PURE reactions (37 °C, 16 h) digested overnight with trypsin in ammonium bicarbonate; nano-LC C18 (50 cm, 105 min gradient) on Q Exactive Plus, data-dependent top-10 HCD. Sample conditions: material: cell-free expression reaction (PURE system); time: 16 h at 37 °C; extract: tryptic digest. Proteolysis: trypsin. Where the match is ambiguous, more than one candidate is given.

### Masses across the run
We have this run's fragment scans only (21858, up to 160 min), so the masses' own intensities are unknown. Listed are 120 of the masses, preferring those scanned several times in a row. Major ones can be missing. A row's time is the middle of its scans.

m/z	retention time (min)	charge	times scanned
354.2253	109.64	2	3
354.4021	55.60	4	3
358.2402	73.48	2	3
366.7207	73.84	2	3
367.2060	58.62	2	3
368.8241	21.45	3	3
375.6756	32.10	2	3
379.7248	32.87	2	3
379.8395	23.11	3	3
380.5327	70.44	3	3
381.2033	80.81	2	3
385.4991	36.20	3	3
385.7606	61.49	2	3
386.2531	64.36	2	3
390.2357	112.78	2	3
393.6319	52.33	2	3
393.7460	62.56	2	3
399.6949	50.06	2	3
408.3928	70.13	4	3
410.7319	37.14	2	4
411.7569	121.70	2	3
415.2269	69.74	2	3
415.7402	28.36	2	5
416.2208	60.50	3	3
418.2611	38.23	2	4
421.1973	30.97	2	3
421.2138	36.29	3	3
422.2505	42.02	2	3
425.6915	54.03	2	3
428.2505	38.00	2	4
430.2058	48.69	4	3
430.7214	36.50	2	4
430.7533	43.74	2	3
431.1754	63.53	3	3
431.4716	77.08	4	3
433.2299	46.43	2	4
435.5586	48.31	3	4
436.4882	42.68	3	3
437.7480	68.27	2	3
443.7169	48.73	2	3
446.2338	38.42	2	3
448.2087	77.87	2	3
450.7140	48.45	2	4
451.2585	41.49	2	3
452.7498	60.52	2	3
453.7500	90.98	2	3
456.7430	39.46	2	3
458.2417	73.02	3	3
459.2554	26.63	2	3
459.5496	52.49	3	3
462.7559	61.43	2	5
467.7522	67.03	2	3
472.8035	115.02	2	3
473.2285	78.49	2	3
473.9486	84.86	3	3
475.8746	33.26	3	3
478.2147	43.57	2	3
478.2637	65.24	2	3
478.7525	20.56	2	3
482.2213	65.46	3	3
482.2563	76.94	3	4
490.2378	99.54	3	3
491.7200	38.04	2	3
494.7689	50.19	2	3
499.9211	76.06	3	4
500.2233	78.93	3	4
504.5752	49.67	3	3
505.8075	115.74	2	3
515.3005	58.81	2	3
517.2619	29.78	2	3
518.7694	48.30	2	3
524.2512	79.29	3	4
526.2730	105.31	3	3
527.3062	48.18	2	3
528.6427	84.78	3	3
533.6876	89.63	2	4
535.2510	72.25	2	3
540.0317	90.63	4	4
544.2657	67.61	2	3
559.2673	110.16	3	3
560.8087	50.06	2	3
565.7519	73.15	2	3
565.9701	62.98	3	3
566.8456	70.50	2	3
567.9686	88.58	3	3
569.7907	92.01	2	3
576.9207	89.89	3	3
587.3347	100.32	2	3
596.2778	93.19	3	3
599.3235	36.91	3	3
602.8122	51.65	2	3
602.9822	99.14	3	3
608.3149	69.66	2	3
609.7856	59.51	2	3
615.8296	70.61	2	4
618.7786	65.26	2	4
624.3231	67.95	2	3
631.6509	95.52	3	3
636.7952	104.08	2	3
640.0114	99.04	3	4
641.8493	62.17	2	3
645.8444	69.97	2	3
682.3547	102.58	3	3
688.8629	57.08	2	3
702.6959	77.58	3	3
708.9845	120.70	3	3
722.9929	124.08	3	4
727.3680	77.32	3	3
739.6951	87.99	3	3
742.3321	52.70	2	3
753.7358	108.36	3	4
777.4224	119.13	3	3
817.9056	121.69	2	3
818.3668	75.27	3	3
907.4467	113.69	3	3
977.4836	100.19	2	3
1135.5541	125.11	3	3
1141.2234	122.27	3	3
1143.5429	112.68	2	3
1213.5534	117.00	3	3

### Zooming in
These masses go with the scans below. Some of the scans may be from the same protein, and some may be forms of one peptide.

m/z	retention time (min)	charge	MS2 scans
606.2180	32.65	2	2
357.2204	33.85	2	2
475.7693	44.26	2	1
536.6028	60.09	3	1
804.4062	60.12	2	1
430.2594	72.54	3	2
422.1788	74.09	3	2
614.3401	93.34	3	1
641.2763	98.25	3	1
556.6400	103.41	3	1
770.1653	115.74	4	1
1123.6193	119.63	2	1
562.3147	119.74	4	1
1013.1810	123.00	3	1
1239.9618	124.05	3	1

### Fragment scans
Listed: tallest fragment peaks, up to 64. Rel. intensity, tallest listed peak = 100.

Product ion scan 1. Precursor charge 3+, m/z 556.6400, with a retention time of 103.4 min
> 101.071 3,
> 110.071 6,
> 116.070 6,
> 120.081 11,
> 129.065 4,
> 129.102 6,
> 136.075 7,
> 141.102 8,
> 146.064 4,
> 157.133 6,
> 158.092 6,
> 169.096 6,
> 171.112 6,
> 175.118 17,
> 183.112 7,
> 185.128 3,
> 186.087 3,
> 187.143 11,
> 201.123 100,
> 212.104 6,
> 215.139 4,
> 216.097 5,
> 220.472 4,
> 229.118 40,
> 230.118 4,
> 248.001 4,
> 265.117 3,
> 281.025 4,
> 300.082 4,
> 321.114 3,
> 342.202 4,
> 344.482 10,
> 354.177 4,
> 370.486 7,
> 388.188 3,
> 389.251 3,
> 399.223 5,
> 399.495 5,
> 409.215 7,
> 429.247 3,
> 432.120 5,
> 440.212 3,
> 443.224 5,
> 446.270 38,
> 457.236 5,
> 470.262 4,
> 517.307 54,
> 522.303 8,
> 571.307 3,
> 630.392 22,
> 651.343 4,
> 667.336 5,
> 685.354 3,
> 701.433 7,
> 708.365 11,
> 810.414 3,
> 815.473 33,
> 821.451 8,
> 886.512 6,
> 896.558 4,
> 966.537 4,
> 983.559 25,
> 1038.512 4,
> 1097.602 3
Peaks accounted for: a2 (201.123), y5 (517.307), b2 (229.118), y4 (446.270), y8 (815.473), y10 (983.559), y6 (630.392), y1 (175.118), internal TL-28 (187.143), internal PA-28 (141.102), y7 (701.433), internal PA (169.096), internal LG (171.112), internal AL-28 (157.133), y1-17 (158.092), internal NP (212.104), y9 (886.512), internal TN (216.097), b7-18 (667.336), b4 (399.223), internal GA (129.065), internal PANA (354.177), b3 (342.202), b5 (470.262), b11 (1038.512), internal TL (215.139), y10-17 (966.537), internal AN (186.087), internal GA-28 (101.071), b6 (571.307), y11 (1097.602), y3 (389.251), b7 (685.354), internal AL (185.128), y4-17 (429.247)
Possible identities:
  DLLGATNPANALAGTLR | 0.99
Source protein: Nucleoside diphosphate kinase (ndk, P0A764, Escherichia coli)

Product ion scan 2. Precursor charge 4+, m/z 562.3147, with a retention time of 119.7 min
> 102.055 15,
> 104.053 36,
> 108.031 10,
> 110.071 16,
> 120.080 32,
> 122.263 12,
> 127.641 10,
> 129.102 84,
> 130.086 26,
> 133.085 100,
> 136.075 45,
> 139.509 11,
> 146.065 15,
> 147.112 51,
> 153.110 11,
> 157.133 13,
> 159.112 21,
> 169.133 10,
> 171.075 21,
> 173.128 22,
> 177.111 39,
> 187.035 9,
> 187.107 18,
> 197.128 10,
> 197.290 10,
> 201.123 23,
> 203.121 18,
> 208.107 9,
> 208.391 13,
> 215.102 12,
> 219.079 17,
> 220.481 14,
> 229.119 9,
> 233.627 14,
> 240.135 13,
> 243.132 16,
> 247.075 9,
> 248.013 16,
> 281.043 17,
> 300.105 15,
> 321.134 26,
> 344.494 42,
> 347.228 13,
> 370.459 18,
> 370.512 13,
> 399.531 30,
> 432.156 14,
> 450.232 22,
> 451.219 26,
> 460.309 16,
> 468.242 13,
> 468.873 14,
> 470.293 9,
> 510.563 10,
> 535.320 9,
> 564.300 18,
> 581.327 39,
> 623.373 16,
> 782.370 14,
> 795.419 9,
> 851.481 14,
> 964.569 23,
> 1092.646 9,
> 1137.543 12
Peaks accounted for: y1-18 (129.102), y1 (147.112), immonium Y (136.075), b5 (581.327), immonium M (104.053), b4-17 (451.219), y1-17 (130.086), y8 (964.569), b4-18 (450.232), b5-17 (564.300), y5 (623.373), y4 (460.309), immonium E (102.055), y7 (851.481), y3 (347.228), b4 (468.242), b10-17 (1137.543), internal VEKL (470.293), b2-18 (208.107), b7 (795.419)
Possible identities:
  QPLELVDMVEKLDLYITVK | 0.99
Source protein: Small ribosomal subunit protein uS9 (rpsI, P0A7X5, Escherichia coli)

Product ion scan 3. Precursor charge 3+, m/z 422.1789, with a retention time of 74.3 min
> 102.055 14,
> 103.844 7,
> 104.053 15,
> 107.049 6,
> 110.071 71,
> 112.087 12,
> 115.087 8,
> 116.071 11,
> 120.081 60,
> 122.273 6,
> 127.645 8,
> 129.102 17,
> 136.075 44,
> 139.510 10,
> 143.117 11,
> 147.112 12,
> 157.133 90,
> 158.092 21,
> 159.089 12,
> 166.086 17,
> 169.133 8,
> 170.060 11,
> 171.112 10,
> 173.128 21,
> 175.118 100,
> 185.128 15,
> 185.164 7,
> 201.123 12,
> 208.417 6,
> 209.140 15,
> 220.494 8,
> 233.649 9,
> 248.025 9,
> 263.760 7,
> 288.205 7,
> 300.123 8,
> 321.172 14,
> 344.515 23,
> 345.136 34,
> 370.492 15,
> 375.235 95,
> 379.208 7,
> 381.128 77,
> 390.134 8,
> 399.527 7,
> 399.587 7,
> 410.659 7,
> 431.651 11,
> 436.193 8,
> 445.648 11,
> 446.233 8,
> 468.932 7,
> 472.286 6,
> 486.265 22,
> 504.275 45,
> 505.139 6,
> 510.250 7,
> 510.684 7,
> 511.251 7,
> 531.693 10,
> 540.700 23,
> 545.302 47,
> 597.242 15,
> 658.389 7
Peaks accounted for: y1 (175.118), y3 (375.235), a2 (157.133), y4 (504.275), immonium Y (136.075), y8^2+ (540.700), y4-18 (486.265), y1-17 (158.092), internal SL-28 (173.128), y9^2+ (597.242), b2 (185.128), immonium M (104.053), immonium E (102.055), immonium R-17 (112.087), internal SL (201.123), y8-18^2+ (531.693), y2 (288.205), y6^2+ (410.659)
Possible identities:
  ALMEYDESLR with a calcium ion in place of two protons (+37.947 Da) (unlocalised) | 0.90
Source protein: Small ribosomal subunit protein uS9 (rpsI, P0A7X5, Escherichia coli)

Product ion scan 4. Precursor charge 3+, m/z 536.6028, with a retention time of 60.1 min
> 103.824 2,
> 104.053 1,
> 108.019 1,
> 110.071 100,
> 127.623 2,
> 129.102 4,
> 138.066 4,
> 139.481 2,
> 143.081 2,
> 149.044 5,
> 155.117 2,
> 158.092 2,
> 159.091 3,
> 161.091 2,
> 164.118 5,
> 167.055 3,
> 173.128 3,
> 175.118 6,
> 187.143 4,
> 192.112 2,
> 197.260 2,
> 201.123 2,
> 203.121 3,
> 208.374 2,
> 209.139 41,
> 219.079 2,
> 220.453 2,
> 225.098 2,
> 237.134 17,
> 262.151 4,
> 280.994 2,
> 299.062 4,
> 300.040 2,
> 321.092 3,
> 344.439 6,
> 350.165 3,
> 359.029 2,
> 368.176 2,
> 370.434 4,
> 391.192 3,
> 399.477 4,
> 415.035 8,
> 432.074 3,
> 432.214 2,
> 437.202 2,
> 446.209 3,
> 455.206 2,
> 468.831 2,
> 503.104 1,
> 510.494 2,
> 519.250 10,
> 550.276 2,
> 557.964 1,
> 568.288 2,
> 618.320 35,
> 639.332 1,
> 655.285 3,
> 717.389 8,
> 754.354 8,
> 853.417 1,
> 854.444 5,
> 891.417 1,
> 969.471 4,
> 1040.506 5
Peaks accounted for: immonium H (110.071), a2 (209.139), y5 (618.320), b2 (237.134), y4 (519.250), y6 (717.389), b7 (754.354), y1 (175.118), y7 (854.444), y9 (1040.506), y2 (262.151), y8 (969.471), b8^2+ (446.209), b3-18 (350.165), y3 (391.192), internal SI-28 (173.128), internal MS (219.079), b5-18 (550.276), b4 (455.206), internal SI (201.123), b5 (568.288), b4-18 (437.202), b3 (368.176), y1-17 (158.092), b8 (891.417), immonium M (104.053), b6 (639.332)
Possible identities:
  HVMSIADHVVQESR | 0.99
Source protein: Ribosomal silencing factor RsfS (rsfS, P0AAT6, Escherichia coli)

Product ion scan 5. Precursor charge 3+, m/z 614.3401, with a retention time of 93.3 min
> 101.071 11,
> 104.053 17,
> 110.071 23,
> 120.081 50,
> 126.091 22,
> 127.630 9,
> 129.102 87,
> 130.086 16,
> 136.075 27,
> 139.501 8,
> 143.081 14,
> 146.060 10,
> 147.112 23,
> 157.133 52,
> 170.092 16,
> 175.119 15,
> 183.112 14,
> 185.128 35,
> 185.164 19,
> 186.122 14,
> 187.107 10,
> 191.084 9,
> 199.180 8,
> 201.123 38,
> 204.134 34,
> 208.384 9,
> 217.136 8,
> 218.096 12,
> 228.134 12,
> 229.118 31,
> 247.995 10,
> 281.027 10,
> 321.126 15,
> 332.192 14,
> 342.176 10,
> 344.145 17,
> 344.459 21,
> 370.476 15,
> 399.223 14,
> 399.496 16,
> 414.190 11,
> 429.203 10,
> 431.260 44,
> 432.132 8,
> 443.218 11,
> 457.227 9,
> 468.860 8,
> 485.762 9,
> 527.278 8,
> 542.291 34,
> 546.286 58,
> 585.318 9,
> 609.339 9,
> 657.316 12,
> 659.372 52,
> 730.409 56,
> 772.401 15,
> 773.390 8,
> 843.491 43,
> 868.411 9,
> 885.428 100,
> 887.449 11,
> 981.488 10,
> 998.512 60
Peaks accounted for: b8 (885.428), y1-18 (129.102), b9 (998.512), y5 (546.286), y7 (730.409), y6 (659.372), internal IA-28 (157.133), y4 (431.260), y8 (843.491), a2 (201.123), internal IA (185.128), y2 (204.134), b2 (229.118), y1 (147.112), b3 (344.145), y1-17 (130.086), y2-18 (186.122), y3 (332.192), internal ALDV (399.223), internal VQ (228.134), b8^2+ (443.218), immonium Q (101.071), y2-17 (187.107), b9-17 (981.488), b8-17 (868.411), b4 (457.227), b5 (585.318)
Possible identities:
  IDDLKGQDIIALDVQGK | 0.99
Source protein: Ribosomal silencing factor RsfS (rsfS, P0AAT6, Escherichia coli)

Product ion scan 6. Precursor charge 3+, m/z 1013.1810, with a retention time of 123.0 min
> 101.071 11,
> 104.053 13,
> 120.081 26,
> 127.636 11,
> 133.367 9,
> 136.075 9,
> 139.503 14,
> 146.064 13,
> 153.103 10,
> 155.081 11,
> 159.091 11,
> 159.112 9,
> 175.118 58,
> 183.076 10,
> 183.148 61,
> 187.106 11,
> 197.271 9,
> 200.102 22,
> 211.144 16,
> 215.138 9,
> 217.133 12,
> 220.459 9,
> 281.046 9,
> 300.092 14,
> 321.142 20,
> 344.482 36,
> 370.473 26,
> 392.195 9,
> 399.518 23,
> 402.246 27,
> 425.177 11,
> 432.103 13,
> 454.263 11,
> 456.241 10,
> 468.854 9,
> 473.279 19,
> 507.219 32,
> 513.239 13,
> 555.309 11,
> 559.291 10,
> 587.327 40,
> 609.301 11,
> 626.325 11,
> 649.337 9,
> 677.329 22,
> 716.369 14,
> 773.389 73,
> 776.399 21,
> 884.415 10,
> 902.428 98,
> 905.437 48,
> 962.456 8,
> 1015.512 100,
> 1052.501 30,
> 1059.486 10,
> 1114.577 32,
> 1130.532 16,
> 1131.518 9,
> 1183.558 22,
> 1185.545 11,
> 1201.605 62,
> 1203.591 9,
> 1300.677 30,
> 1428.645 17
Peaks accounted for: y9 (1015.512), y8 (902.428), y7 (773.389), y11 (1201.605), internal PI-28 (183.148), y1 (175.118), b8 (905.437), y5 (587.327), b4 (507.219), y10 (1114.577), y12 (1300.677), b9 (1052.501), y3 (402.246), immonium F (120.081), b6 (677.329), b10 (1183.558), b7 (776.399), y4 (473.279), b13 (1428.645), internal PI (211.144), y6 (716.369), immonium M (104.053), a2 (217.133), immonium Q (101.071), internal VS (187.106), internal GP (155.081), y8-18 (884.415), internal VS-28 (159.112), b3 (392.195)
Possible identities:
  PFFDGLVEFMTSGPIVVSVLEGENAVQR | 0.99
Source protein: Nucleoside diphosphate kinase (ndk, P0A764, Escherichia coli)

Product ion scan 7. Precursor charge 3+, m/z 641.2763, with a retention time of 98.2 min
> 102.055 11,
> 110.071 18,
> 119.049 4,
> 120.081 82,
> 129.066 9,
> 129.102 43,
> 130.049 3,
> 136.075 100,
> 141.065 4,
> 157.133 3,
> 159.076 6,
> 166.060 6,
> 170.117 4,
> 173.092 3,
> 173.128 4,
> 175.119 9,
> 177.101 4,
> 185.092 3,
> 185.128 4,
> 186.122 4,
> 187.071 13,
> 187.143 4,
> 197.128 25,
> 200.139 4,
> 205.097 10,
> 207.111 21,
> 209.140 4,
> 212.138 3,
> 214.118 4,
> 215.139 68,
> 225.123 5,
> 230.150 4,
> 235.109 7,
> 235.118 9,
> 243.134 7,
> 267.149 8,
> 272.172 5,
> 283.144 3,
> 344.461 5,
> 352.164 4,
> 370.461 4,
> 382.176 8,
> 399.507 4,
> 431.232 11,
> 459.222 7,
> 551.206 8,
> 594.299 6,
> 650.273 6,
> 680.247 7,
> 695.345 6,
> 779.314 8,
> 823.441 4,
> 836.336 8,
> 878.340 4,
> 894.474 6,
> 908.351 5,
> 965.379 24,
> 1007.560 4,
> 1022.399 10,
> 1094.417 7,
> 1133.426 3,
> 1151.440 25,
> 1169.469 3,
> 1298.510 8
Peaks accounted for: immonium Y (136.075), immonium F (120.081), a2 (215.139), y8 (1151.440), y6 (965.379), internal AY-28 (207.111), internal GE (187.071), a1 (102.055), internal FG (205.097), y1 (175.119), y4 (779.314), internal AYF (382.176), y9 (1298.510), internal AY (235.109), b2 (243.134), y3 (680.247), b4-18 (459.222), y7 (1094.417), internal GE-28 (159.076), b2-18 (225.123), y2 (272.172), y5 (908.351), internal FFG (352.164), internal FG-28 (177.101), internal IA (185.128), y8-18 (1133.426), internal IA-28 (157.133)
Possible identities:
  EIAYFFGEGEVC(gsh)PR | 0.90
Source protein: Nucleoside diphosphate kinase (ndk, P0A764, Escherichia coli)

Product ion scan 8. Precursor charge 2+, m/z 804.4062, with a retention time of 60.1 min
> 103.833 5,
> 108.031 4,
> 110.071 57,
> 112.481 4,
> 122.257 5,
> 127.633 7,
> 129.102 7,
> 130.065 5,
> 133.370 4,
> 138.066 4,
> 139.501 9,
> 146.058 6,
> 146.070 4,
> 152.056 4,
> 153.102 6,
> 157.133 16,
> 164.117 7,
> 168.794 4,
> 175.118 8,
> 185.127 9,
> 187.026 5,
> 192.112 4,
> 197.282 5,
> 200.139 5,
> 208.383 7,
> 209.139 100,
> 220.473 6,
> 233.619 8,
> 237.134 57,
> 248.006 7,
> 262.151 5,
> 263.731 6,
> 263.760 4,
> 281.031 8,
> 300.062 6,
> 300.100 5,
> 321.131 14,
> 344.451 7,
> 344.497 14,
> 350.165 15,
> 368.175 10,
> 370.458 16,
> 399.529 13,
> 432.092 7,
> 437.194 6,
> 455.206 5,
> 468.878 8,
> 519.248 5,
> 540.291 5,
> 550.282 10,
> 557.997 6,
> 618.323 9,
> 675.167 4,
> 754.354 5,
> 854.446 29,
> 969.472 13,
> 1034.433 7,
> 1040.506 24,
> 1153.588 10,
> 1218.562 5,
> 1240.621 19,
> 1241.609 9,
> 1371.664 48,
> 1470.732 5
The same neutral mass as scan 4, in a different charge state and at about the same time. Recurring here: scan 4's b7, y1, y2, y4, y5, y7, y8 and y9.
Peaks accounted for: a2 (209.139), immonium H (110.071), b2 (237.134), y12 (1371.664), y7 (854.446), y9 (1040.506), y11 (1240.621), internal IA-28 (157.133), b3-18 (350.165), y8 (969.472), b3 (368.175), y10 (1153.588), b5-18 (550.282), y5 (618.323), internal IA (185.127), y1 (175.118), b4-18 (437.194), y13 (1470.732), b4 (455.206), y4 (519.248), y2 (262.151), b7 (754.354)
Possible identities:
  HVMSIADHVVQESR | 0.90
Source protein: Ribosomal silencing factor RsfS (rsfS, P0AAT6, Escherichia coli)

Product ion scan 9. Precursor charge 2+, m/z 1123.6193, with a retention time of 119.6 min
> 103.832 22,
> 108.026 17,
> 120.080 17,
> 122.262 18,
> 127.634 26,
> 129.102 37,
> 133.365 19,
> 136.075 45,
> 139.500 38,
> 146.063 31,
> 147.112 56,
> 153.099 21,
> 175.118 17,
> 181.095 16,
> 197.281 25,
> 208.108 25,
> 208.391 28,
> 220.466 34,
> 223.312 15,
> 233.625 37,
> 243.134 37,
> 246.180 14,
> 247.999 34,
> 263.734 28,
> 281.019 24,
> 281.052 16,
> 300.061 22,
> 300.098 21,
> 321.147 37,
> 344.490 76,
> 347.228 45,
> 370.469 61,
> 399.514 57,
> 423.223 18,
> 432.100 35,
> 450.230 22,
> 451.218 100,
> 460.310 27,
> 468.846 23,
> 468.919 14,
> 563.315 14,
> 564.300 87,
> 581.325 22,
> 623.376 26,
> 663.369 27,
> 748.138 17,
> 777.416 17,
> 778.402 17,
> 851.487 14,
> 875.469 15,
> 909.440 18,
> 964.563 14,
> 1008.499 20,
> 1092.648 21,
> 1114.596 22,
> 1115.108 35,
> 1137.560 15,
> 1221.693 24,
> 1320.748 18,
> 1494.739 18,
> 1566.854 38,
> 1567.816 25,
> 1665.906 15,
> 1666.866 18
The same neutral mass as scan 2, at another charge and at about the same time. Shared peaks include scan 2's b5, y1, y3, y4, y5, y7 and y8.
Peaks accounted for: b4-17 (451.218), b5-17 (564.300), y1 (147.112), y3 (347.228), immonium Y (136.075), y13 (1566.854), y1-18 (129.102), internal LE (243.134), precursor-17^2+ (1115.108), y4 (460.310), b6-17 (663.369), y5 (623.376), b2-18 (208.108), y10 (1221.693), b4-18 (450.230), precursor-18^2+ (1114.596), b5 (581.325), y9 (1092.648), b9-17 (1008.499), b8-17 (909.440), y11 (1320.748), b7-17 (778.402), b7-18 (777.416), y14 (1665.906), b10-17 (1137.560), b5-18 (563.315), y8 (964.563), y2 (246.180), y7 (851.487)
Possible identities:
  QPLELVDMVEKLDLYITVK | 0.99
Source protein: Small ribosomal subunit protein uS9 (rpsI, P0A7X5, Escherichia coli)

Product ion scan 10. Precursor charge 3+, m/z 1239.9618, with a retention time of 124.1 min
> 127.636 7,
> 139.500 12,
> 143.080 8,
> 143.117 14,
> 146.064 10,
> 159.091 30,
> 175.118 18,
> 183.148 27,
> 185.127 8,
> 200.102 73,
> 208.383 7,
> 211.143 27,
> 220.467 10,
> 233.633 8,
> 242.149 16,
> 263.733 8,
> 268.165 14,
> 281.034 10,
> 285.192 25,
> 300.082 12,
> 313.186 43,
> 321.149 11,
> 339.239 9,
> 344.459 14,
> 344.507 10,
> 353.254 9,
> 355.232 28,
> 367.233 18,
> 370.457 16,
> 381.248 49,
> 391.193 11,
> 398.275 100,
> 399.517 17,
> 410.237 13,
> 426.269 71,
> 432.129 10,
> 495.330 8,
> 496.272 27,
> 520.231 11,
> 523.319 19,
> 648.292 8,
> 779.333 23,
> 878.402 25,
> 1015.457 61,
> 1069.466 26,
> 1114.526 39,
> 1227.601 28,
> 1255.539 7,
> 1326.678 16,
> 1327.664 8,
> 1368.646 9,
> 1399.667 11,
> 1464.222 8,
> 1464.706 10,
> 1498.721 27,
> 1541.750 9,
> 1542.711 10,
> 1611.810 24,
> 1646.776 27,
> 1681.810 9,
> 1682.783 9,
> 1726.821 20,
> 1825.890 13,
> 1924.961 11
Peaks accounted for: a5 (398.275), b3 (200.102), b5 (426.269), y8 (1015.457), internal GLLP (381.248), b4 (313.186), y9 (1114.526), immonium W (159.091), internal AGLL (355.232), y10 (1227.601), internal PLGVE (496.272), y13 (1498.721), internal LP (211.143), internal LP-28 (183.148), y7 (878.402), a4 (285.192), y14 (1611.810), y6 (779.333), y15 (1726.821), b6 (523.319), y1 (175.118), internal PLGV (367.233), internal AGL (242.149), y11 (1326.678), internal PLG (268.165), y16 (1825.890), y4 (520.231), y17 (1924.961), y3 (391.193), y28^2+ (1541.750), b2 (143.080), a6 (495.330), y5 (648.292)
Possible identities:
  AAGLLPLGVEGENSADWIVVDLGDVIVHVMQEESR | 0.99
Source protein: Ribosomal silencing factor RsfS (rsfS, P0AAT6, Escherichia coli)

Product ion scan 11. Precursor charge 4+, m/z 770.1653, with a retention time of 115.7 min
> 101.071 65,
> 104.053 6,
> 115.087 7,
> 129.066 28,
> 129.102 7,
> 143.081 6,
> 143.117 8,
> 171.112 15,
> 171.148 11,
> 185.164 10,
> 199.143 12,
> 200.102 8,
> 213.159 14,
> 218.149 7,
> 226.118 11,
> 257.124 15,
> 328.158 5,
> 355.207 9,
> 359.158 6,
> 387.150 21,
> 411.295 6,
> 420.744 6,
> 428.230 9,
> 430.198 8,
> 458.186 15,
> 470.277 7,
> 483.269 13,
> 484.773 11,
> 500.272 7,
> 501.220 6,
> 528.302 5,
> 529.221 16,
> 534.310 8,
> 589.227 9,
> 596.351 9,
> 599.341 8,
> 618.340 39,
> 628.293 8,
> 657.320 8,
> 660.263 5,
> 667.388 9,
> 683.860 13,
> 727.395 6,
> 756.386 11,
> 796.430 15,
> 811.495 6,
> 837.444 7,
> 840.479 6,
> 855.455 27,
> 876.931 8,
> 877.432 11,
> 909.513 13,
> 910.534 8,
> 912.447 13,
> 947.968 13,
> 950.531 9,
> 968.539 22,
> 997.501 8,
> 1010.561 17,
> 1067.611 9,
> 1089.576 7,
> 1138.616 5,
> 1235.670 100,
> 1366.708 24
Peaks accounted for: -
Possible identities: unassigned

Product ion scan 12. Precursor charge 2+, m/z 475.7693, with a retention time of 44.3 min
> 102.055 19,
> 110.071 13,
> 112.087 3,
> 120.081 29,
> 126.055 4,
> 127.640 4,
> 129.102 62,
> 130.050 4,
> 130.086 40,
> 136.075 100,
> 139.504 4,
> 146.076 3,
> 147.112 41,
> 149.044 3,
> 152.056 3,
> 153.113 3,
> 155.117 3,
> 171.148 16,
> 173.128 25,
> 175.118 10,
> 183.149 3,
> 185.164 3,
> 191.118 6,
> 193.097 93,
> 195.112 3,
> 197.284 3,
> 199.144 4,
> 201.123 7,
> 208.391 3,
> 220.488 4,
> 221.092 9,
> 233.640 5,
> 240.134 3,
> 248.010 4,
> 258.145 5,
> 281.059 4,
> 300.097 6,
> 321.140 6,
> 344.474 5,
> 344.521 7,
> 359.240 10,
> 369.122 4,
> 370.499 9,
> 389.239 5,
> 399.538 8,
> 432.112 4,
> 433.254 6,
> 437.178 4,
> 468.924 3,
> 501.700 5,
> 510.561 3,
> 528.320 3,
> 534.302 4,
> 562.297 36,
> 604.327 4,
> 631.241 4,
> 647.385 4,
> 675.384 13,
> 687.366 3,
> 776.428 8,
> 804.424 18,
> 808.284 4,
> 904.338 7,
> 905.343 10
Peaks accounted for: immonium Y (136.075), y1-18 (129.102), y1 (147.112), y1-17 (130.086), b4 (562.297), immonium E (102.055), b6 (804.424), b5 (675.384), a6 (776.428), b3 (433.254), y2-18 (258.145), y3 (389.239), a5 (647.385), a4 (534.302), immonium R-17 (112.087)
Possible identities:
  RLYELEK | 0.90
Source protein: Ribosomal silencing factor RsfS (rsfS, P0AAT6, Escherichia coli)

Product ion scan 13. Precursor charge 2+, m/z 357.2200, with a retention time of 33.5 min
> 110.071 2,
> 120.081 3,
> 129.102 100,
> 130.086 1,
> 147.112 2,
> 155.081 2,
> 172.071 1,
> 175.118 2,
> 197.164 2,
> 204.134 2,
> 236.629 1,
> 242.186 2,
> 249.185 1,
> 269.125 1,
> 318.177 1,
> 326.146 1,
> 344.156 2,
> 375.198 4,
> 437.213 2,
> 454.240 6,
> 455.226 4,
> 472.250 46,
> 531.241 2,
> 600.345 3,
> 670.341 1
Peaks accounted for: y1-18 (129.102), y5 (472.250), y5-17 (455.226), y4 (375.198), y6 (600.345), y1 (147.112), y2 (204.134), b2 (242.186), internal PGN (269.125), internal PGNG (326.146), y1-17 (130.086), y5^2+ (236.629), y3 (318.177)
Possible identities:
  IKPGNGK | 0.99
Source protein: Small ribosomal subunit protein uS9 (rpsI, P0A7X5, Escherichia coli)

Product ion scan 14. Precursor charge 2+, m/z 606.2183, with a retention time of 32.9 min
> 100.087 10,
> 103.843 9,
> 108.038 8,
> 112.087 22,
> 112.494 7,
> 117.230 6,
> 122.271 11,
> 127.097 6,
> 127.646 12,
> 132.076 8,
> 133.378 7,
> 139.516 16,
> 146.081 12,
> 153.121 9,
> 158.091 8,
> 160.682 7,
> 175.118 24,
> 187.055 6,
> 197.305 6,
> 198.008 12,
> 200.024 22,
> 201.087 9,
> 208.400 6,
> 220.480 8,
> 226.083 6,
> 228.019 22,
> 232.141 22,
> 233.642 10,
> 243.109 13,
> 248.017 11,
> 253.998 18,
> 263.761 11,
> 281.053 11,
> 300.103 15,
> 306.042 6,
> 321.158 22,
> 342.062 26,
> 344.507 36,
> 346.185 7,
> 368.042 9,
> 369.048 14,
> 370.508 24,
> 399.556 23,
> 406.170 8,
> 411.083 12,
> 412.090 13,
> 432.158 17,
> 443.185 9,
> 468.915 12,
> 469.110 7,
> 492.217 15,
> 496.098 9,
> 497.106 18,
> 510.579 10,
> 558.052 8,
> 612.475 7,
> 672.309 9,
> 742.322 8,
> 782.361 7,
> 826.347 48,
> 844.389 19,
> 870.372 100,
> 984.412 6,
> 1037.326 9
Peaks accounted for: y1 (175.118), immonium R-17 (112.087), y2 (232.141), y7 (844.389), b2 (253.998), b3 (368.042), b4 (496.098), b9 (1037.326), y1-17 (158.091)
Possible identities:
  AENQYYGTGR + an iron(III) ion in place of three protons (+52.911 Da) (site open) | 0.40
Source protein: Small ribosomal subunit protein uS9 (rpsI, P0A7X5, Escherichia coli), if the peptide is right

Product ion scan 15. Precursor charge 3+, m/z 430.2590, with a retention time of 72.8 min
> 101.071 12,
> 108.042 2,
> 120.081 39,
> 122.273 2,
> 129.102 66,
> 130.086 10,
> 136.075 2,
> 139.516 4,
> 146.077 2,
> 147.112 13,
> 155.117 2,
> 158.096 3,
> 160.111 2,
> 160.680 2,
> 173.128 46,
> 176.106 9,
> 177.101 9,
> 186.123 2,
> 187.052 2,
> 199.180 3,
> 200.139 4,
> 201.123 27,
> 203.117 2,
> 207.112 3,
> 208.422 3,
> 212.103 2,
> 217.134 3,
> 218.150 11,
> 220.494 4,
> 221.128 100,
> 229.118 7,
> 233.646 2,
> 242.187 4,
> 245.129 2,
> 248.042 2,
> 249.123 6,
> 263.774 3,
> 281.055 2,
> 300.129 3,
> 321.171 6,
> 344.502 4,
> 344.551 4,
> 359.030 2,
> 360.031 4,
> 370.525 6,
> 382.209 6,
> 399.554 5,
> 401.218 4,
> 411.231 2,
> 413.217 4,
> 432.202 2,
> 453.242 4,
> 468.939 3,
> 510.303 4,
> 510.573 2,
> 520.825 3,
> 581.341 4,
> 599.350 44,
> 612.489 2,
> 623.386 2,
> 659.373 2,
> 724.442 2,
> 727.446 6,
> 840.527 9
Peaks accounted for: a2 (221.128), y1-18 (129.102), y6 (599.350), immonium F (120.081), y2-17 (201.123), y1 (147.112), y2 (218.150), y1-17 (130.086), y8 (840.527), internal PNAV (382.209), b2 (249.123), y7 (727.446), internal PNAVA (453.242), internal IK (242.187), y2-18 (200.139), y10^2+ (520.825), internal PN (212.103), internal KPNA (411.231)
Possible identities:
  TFSIIKPNAVAK | 0.99
Source protein: Nucleoside diphosphate kinase (ndk, P0A764, Escherichia coli)

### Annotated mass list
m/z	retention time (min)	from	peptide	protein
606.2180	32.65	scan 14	AENQYYGTGR with an iron(III) ion in place of three protons (+52.911 Da) (unlocalised) (only a guess)	rpsI, if the peptide is right
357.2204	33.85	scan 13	IKPGNGK	rpsI
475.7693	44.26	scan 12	RLYELEK	rsfS
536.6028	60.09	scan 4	HVMSIADHVVQESR	rsfS
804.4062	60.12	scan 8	HVMSIADHVVQESR	rsfS
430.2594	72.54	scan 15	TFSIIKPNAVAK	ndk
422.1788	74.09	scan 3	ALMEYDESLR with a calcium ion in place of two protons (+37.947 Da) (unlocalised)	rpsI
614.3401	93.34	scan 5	IDDLKGQDIIALDVQGK	rsfS
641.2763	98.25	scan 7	EIAYFFGEGEVC(gsh)PR	ndk
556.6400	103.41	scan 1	DLLGATNPANALAGTLR	ndk
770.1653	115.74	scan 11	unknown	-
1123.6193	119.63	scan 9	QPLELVDMVEKLDLYITVK	rpsI
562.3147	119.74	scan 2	QPLELVDMVEKLDLYITVK	rpsI
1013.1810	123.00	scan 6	PFFDGLVEFMTSGPIVVSVLEGENAVQR	ndk
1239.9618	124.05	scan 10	AAGLLPLGVEGENSADWIVVDLGDVIVHVMQEESR	rsfS

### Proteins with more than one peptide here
- Scans 1, 6, 7 and 15: 4 peptides of Nucleoside diphosphate kinase (ndk, P0A764, Escherichia coli). These scans cover residues 6-17, 58-85, 88-104 and 128-141 of its 143 residues.
- Scans 2, 3, 9 and 13: 3 peptides of Small ribosomal subunit protein uS9 (rpsI, P0A7X5, Escherichia coli). These scans cover residues 21-27, 50-68 and 86-95 of its 130 residues. Scan 14 may belong here too.
- Scans 4, 5, 8, 10 and 12: 4 peptides of Ribosomal silencing factor RsfS (rsfS, P0AAT6, Escherichia coli). These scans cover residues 14-30 and 47-102 of its 105 residues.